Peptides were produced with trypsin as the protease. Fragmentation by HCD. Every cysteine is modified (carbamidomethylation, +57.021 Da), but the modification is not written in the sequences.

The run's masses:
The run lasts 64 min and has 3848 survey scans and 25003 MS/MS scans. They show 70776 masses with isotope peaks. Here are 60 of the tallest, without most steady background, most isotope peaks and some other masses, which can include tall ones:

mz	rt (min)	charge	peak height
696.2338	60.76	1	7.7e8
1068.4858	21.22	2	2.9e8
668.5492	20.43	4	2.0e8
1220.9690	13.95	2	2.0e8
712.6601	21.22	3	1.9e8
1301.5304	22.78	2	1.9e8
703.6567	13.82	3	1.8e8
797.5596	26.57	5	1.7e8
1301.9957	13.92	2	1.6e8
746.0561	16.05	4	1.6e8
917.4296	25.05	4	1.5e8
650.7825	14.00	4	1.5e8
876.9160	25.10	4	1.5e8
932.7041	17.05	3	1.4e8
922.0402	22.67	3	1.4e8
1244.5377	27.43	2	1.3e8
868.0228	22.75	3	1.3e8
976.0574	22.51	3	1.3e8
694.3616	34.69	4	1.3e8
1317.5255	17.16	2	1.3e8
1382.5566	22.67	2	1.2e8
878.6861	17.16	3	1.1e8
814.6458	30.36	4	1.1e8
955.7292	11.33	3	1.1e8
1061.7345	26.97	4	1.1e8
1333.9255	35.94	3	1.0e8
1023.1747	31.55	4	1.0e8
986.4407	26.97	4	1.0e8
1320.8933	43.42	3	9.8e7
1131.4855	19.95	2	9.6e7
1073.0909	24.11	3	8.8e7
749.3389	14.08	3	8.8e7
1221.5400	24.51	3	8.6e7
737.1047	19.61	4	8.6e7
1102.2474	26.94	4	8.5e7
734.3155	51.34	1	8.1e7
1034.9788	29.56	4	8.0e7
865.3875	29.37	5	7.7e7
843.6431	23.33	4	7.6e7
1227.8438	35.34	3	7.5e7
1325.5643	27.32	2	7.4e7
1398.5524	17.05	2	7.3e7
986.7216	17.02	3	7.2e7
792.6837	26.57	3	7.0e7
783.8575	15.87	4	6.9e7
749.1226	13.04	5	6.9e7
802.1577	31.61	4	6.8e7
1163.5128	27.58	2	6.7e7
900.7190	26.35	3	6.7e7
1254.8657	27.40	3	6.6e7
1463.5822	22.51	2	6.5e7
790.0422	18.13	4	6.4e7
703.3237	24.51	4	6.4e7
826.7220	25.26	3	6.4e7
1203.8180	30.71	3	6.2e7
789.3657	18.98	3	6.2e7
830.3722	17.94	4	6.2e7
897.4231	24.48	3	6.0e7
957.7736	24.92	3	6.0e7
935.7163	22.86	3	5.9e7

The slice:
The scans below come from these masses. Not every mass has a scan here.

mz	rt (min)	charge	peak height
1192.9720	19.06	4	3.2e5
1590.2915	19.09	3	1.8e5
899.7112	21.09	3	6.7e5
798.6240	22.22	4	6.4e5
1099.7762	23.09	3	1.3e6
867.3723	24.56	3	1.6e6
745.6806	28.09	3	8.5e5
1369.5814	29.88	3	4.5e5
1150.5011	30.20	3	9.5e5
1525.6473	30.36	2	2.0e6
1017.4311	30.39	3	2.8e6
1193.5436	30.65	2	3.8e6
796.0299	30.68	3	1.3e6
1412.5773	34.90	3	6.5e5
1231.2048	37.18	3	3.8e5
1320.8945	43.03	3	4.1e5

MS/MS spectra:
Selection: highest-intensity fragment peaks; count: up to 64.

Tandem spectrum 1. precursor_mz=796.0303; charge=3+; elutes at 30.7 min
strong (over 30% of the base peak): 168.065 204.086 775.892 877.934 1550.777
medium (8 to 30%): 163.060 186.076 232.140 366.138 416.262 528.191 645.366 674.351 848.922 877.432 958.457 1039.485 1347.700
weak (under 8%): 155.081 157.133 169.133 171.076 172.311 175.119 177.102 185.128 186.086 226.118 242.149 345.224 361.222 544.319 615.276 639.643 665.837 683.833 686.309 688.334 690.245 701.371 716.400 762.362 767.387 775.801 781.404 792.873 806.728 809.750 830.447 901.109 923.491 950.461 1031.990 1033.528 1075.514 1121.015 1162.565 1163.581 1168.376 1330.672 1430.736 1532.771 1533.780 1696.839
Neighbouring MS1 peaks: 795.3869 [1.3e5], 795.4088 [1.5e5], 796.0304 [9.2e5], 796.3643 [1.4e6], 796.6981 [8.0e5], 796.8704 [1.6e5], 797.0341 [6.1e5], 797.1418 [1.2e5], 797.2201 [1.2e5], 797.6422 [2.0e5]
Peak identities:
175.119 → y1 +R
232.140 → y2 +G
345.224 → y3 +L
416.262 → y4 +A
544.319 → y5 +Q
645.366 → y6 +T
716.400 → y7 +A
830.447 → y8 +N
1163.581 → y11 +GFE
185.128 → b2 +AL
242.149 → b3 +G
615.276 → b6-NH3
686.309 → b7-NH3
157.133 → a2
168.065 → HexNAc-2H2O
186.076 → HexNAc-H2O
204.086 → HexNAc
366.138 → HexHexNAc
528.191 → Hex2HexNAc
674.351 → Y0^2+
775.892 → Y1^2+
848.922 → Y1+Fuc^2+
877.432 → Y2^2+
950.461 → Y2+Fuc^2+
958.457 → Y3^2+
1039.485 → Y4^2+
1347.700 → Y0
1550.777 → Y1
1696.839 → Y1+Fuc
186.086 → internal-NA
877.934 → Y2^2+ isotope
Best candidate: ALGFEN[+1038.3751]ATQALGR [90%]

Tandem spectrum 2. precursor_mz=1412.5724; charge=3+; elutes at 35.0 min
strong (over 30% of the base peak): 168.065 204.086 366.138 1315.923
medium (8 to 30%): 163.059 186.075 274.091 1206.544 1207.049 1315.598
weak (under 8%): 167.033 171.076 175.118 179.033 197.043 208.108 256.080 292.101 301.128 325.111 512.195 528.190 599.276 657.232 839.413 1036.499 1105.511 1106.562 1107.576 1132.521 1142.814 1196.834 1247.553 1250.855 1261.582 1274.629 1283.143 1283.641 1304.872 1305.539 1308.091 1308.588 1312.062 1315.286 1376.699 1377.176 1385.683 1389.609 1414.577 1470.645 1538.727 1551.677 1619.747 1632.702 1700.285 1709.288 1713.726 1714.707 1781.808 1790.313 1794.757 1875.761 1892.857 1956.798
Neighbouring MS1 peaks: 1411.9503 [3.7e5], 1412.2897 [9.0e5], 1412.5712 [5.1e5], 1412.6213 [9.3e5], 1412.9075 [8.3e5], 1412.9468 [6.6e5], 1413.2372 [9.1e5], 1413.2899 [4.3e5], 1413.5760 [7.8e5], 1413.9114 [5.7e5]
Peak identities:
175.118 → y1 +R
599.276 → y5
1132.521 → y10
1247.553 → y11 +D
301.128 → b2 +YH
168.065 → HexNAc-2H2O
186.075 → HexNAc-H2O
204.086 → HexNAc
366.138 → HexHexNAc
528.190 → Hex2HexNAc
1206.544 → Y1^2+
1308.091 → Y2^2+
1207.049 → Y1^2+ isotope
1308.588 → Y2^2+ isotope
Best candidate: YHYNGTLLDGTLFDSSYSR carrying about 2027 Da of N-glycan of unsettled composition [90%]

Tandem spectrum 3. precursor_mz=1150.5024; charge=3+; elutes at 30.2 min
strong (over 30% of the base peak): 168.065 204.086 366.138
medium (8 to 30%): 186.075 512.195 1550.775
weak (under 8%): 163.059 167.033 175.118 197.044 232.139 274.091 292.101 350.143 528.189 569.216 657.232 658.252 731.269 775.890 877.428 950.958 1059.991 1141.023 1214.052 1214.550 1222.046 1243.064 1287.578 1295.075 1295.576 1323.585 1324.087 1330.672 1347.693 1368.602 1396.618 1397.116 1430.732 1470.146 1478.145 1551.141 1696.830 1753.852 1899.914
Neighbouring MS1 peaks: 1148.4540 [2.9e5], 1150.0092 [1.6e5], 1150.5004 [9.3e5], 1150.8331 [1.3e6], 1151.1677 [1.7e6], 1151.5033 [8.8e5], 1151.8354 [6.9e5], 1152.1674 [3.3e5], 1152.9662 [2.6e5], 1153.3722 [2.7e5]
Peak identities: no assignments
Best candidate: none found

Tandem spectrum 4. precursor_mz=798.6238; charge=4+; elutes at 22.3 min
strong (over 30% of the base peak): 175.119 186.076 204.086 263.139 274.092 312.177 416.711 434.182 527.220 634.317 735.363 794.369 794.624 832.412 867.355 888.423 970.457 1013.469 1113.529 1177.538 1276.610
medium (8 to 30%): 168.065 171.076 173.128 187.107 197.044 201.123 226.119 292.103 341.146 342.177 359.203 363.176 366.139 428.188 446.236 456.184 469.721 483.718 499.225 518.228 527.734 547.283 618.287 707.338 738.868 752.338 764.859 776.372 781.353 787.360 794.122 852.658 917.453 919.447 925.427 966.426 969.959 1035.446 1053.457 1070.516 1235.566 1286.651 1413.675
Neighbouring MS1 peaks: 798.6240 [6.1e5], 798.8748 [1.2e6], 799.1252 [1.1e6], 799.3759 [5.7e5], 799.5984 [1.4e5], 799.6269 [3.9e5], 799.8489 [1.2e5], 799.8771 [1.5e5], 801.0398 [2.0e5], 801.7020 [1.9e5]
Peak identities:
175.119 → y1 +R
359.203 → y3 +PS
446.236 → y4 +S
547.283 → y5 +T
634.317 → y6 +S
735.363 → y7 +T
832.412 → y8 +P
416.711 → y8^2+
919.447 → y9 +S
1177.538 → y12 +GNS
1276.610 → y13 +V
1413.675 → y14 +H
707.338 → y14^2+
888.423 → y17^2+ +PQH
969.959 → y18^2+ +Y
1013.469 → y19^2+ +S
1113.529 → y21^2+ +SL
456.184 → b5
527.220 → b6 +A
752.338 → b8 +PQ
867.355 → b9 +D
434.182 → b9^2+
966.426 → b10 +V
483.718 → b10^2+
1053.457 → b11 +S
787.360 → b23^3+
342.177 → y3-NH3
1035.446 → b11-H2O
518.228 → b11-H2O^2+
1235.566 → b13-H2O
618.287 → b13-H2O^2+
428.188 → a5
499.225 → a6
794.122 → precursor-H2O^4+
794.369 → precursor-NH3^4+
173.128 → internal-SL-CO
187.107 → internal-VS
201.123 → internal-SL
226.119 → internal-PQ
341.146 → internal-PQD
363.176 → internal-PQH
794.624 → precursor-NH3^4+ isotope
Best candidate: SGSSHAPQDVSLSYPQHHVGNSSPTSTSPSR [99%]

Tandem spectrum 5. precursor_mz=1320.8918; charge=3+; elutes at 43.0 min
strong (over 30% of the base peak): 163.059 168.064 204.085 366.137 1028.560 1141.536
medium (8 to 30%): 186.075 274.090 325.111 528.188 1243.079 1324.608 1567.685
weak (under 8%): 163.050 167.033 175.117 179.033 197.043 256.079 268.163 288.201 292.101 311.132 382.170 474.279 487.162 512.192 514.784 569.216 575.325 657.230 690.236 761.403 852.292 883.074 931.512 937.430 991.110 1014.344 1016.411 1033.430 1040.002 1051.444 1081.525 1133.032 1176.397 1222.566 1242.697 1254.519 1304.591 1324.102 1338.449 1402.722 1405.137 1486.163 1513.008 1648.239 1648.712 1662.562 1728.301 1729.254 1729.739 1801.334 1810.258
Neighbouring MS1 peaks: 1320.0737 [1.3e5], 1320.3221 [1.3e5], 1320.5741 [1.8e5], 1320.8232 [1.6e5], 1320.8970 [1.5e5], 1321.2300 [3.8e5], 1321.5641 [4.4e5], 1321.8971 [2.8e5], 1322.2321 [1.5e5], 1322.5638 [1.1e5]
Peak identities:
175.117 → y1 +R
288.201 → y2 +L
474.279 → y3 +W
575.325 → y4 +T
761.403 → y5 +W
931.512 → y7 +GL
1028.560 → y8 +P
514.784 → y8^2+
1242.697 → y10 +TI
1402.722 → y11 +C
1051.444 → b10
1033.430 → b10-H2O
168.064 → HexNAc-2H2O
186.075 → HexNAc-H2O
204.085 → HexNAc
274.090 → NeuAc-H2O
292.101 → NeuAc
366.137 → HexHexNAc
512.192 → HexHexNAcFuc
528.188 → Hex2HexNAc
657.230 → HexHexNAcNeuAc
883.074 → Y3^3+
991.110 → Y5^3+
1040.002 → Y0^2+
1141.536 → Y1^2+
1243.079 → Y2^2+
1324.102 → Y3^2+
1405.137 → Y4^2+
1486.163 → Y5^2+
268.163 → internal-IPG
1324.608 → Y3^2+ isotope
Best candidate: TGYSGPNCTIPGLWTWLR plus an N-glycan near 1882 Da; its composition is open [90%]

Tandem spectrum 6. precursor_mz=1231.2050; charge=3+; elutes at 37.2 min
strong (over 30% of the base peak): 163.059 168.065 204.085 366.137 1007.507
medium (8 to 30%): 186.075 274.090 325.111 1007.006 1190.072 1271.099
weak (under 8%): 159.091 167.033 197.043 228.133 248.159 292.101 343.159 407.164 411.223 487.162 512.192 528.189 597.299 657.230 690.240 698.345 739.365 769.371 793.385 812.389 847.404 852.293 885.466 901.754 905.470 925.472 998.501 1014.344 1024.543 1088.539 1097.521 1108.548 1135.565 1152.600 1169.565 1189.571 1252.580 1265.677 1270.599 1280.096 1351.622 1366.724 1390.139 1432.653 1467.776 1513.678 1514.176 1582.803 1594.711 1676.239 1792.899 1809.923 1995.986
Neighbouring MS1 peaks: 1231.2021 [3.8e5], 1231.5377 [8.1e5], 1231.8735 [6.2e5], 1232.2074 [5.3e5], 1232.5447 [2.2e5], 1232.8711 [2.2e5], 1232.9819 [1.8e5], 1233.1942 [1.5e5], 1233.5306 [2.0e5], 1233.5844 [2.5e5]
Peak identities:
248.159 → y2 +TK
411.223 → y3 +Y
597.299 → y4 +W
698.345 → y5 +T
812.389 → y6 +N
925.472 → y7 +L
1024.543 → y8 +V
1152.600 → y9 +Q
1265.677 → y10 +L
1366.724 → y11 +T
1467.776 → y12 +T
1582.803 → y13 +D
228.133 → b2 +LN
343.159 → b3 +D
885.466 → b8
1007.507 → y8-NH3
1135.565 → y9-NH3
769.371 → b7-NH3
168.065 → HexNAc-2H2O
186.075 → HexNAc-H2O
204.085 → HexNAc
274.090 → NeuAc-H2O
292.101 → NeuAc
366.137 → HexHexNAc
512.192 → HexHexNAcFuc
528.189 → Hex2HexNAc
657.230 → HexHexNAcNeuAc
739.365 → Y2^3+
793.385 → Y3^3+
847.404 → Y4^3+
905.470 → Y0^2+
1007.006 → Y1^2+
1108.548 → Y2^2+
1189.571 → Y3^2+
1270.599 → Y4^2+
1351.622 → Y5^2+
1809.923 → Y0
159.091 → imm(W)
1190.072 → Y3^2+ isotope
1271.099 → Y4^2+ isotope
Best candidate: LNDTTLQVLNTWYTK plus an N-glycan near 1882 Da; its composition is open [90%]

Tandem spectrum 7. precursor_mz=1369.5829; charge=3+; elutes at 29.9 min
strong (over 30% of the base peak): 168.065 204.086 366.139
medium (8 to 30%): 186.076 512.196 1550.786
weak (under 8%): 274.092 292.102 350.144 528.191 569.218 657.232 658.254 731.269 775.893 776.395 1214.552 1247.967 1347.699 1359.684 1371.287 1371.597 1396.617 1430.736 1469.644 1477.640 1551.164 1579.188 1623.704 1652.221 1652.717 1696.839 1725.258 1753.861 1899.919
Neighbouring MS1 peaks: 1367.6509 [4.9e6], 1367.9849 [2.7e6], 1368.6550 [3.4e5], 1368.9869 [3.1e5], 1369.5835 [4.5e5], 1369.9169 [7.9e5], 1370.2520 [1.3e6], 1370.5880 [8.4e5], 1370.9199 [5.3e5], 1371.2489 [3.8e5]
Peak identities: no assignments
Best candidate: unidentified

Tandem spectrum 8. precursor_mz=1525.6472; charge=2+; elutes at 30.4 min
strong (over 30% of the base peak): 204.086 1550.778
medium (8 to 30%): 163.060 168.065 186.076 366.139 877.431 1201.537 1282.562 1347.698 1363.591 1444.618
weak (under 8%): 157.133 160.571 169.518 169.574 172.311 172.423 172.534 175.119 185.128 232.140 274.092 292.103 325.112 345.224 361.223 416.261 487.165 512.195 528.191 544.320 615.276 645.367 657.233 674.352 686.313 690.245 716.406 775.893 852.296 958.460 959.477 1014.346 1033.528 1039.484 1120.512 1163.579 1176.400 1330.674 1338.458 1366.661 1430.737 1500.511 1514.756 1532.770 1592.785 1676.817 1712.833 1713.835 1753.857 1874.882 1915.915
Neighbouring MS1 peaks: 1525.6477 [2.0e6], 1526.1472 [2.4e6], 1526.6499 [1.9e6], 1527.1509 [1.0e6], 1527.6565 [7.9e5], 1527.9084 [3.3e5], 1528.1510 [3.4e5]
Peak identities:
175.119 → y1 +R
232.140 → y2 +G
345.224 → y3 +L
416.261 → y4 +A
544.320 → y5 +Q
645.367 → y6 +T
716.406 → y7 +A
1163.579 → y11
185.128 → b2 +AL
615.276 → b6-NH3
686.313 → b7-NH3
157.133 → a2
168.065 → HexNAc-2H2O
186.076 → HexNAc-H2O
204.086 → HexNAc
366.139 → HexHexNAc
528.191 → Hex2HexNAc
674.352 → Y0^2+
775.893 → Y1^2+
877.431 → Y2^2+
958.460 → Y3^2+
1039.484 → Y4^2+
1120.512 → Y5^2+
1347.698 → Y0
1550.778 → Y1
1753.857 → Y2
1915.915 → Y3
Best candidate: ALGFENATQALGR, glycosylated (about 1703 Da of glycan, composition uncertain) [90%]

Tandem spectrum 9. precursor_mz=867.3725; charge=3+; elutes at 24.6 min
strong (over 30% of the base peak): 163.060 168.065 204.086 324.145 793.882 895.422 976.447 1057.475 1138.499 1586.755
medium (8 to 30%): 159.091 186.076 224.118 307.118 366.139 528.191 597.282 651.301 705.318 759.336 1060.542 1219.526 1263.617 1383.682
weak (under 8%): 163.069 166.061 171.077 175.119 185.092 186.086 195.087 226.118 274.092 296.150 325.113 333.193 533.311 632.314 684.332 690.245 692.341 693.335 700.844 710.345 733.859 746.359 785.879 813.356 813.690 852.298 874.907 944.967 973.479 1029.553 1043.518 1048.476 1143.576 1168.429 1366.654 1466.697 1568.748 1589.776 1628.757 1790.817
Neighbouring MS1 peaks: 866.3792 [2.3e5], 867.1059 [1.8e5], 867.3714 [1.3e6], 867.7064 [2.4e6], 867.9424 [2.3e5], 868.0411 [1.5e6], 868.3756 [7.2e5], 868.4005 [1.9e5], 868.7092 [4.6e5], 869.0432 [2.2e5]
Peak identities:
333.193 → y2 +WK
533.311 → y4 +SI
1060.542 → y9
324.145 → b2 +WH
1043.518 → y9-NH3
296.150 → a2
168.065 → HexNAc-2H2O
186.076 → HexNAc-H2O
204.086 → HexNAc
366.139 → HexHexNAc
528.191 → Hex2HexNAc
597.282 → Y2^3+
651.301 → Y3^3+
692.341 → Y0^2+
705.318 → Y4^3+
759.336 → Y5^3+
793.882 → Y1^2+
895.422 → Y2^2+
976.447 → Y3^2+
1057.475 → Y4^2+
1138.499 → Y5^2+
1383.682 → Y0
1586.755 → Y1
226.118 → internal-PQ
159.091 → imm(W)
Best candidate: WHPQNSTSIWK, glycosylated (about 1216 Da of glycan, composition uncertain) [90%]

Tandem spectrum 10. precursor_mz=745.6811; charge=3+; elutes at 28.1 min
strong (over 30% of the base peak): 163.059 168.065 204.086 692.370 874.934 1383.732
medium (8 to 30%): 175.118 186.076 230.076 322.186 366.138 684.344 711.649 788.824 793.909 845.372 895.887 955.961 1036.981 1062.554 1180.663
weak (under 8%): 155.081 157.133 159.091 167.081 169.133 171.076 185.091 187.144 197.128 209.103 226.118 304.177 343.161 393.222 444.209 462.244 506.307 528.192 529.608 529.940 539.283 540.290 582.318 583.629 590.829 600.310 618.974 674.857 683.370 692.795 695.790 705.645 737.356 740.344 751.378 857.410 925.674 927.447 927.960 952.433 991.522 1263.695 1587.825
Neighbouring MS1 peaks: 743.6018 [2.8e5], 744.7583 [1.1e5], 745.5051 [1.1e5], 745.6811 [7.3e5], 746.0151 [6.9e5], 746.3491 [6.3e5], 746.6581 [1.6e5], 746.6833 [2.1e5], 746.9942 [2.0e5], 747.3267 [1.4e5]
Peak identities:
175.118 → y1 +R
462.244 → y3 +TW
322.186 → b3 +ALH
393.222 → b4 +A
506.307 → b5 +L
304.177 → b3-H2O
157.133 → a2
168.065 → HexNAc-2H2O
186.076 → HexNAc-H2O
204.086 → HexNAc
366.138 → HexHexNAc
528.192 → Hex2HexNAc
529.608 → Y2^3+
583.629 → Y3^3+
590.829 → Y0^2+
692.370 → Y1^2+
793.909 → Y2^2+
874.934 → Y3^2+
955.961 → Y4^2+
1036.981 → Y5^2+
1180.663 → Y0
1383.732 → Y1
209.103 → internal-HA
159.091 → imm(W)
529.940 → Y2^3+ isotope
Best candidate: ALHALN[+1054.3700]VTWR [90%]

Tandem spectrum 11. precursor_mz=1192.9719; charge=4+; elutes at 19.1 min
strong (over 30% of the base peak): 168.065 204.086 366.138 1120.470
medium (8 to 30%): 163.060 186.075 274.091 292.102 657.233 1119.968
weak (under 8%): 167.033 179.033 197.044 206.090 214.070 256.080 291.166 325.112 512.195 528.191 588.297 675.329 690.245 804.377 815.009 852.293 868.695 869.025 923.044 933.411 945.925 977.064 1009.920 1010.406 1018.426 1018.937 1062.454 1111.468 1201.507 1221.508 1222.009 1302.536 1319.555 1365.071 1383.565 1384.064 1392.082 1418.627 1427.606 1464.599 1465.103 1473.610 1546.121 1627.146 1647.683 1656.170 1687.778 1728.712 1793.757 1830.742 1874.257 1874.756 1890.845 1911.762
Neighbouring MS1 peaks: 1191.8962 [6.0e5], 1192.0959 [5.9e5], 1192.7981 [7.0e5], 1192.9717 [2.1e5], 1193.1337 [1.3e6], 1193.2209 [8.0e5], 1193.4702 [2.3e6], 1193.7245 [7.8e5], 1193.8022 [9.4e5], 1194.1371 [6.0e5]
Peak identities:
291.166 → y3 +GSK
588.297 → y6 +PAE
675.329 → y7 +S
804.377 → y8 +E
933.411 → y9 +E
1062.454 → y10 +E
1319.555 → y12 +QE
1418.627 → y13 +V
1302.536 → y12-NH3
168.065 → HexNAc-2H2O
186.075 → HexNAc-H2O
204.086 → HexNAc
274.091 → NeuAc-H2O
292.102 → NeuAc
366.138 → HexHexNAc
512.195 → HexHexNAcFuc
528.191 → Hex2HexNAc
657.233 → HexHexNAcNeuAc
868.695 → Y3^3+
1018.426 → Y0^2+
1119.968 → Y1^2+
1221.508 → Y2^2+
1383.565 → Y4^2+
1464.599 → Y5^2+
869.025 → Y3^3+ isotope
1120.470 → Y1^2+ isotope
1222.009 → Y2^2+ isotope
Best candidate: ENGTDTVQEEEESPAEGSK, glycosylated (about 2733 Da of glycan, composition uncertain) [90%]

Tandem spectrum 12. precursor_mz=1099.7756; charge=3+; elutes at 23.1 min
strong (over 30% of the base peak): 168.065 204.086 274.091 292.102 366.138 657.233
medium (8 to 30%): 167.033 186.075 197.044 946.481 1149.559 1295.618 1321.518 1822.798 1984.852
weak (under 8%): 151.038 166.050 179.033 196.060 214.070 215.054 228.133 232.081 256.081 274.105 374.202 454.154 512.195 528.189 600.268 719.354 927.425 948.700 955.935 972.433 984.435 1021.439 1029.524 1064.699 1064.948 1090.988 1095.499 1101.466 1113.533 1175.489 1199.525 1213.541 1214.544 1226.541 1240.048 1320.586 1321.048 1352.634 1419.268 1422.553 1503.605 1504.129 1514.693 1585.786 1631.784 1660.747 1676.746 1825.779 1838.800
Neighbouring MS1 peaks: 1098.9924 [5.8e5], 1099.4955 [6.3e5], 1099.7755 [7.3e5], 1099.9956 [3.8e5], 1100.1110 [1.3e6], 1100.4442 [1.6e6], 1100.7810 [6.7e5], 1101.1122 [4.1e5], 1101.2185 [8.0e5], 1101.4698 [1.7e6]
Peak identities: no assignments
Best candidate: no reliable match

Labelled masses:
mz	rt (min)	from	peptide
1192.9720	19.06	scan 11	ENGTDTVQEEEESPAEGSK carrying about 2733 Da of N-glycan of unsettled composition
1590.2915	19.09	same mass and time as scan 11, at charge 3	ENGTDTVQEEEESPAEGSK plus an N-glycan near 2733 Da; its composition is open
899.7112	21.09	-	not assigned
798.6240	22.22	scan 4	SGSSHAPQDVSLSYPQHHVGNSSPTSTSPSR
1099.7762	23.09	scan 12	not assigned
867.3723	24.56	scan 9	WHPQNSTSIWK, glycosylated (about 1216 Da of glycan, composition uncertain)
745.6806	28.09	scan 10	ALHALN[+1054.3700]VTWR
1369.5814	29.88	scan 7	not assigned
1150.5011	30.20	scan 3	not assigned
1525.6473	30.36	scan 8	ALGFENATQALGR carrying about 1703 Da of N-glycan of unsettled composition
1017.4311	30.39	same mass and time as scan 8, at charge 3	ALGFENATQALGR, glycosylated (about 1703 Da of glycan, composition uncertain)
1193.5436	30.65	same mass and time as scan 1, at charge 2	ALGFEN[+1038.3751]ATQALGR
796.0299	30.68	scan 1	ALGFEN[+1038.3751]ATQALGR
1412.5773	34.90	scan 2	YHYNGTLLDGTLFDSSYSR carrying about 2027 Da of N-glycan of unsettled composition
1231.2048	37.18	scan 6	LNDTTLQVLNTWYTK carrying about 1882 Da of N-glycan of unsettled composition
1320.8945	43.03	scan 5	TGYSGPNCTIPGLWTWLR with an N-glycan of about 1882 Da, composition not settled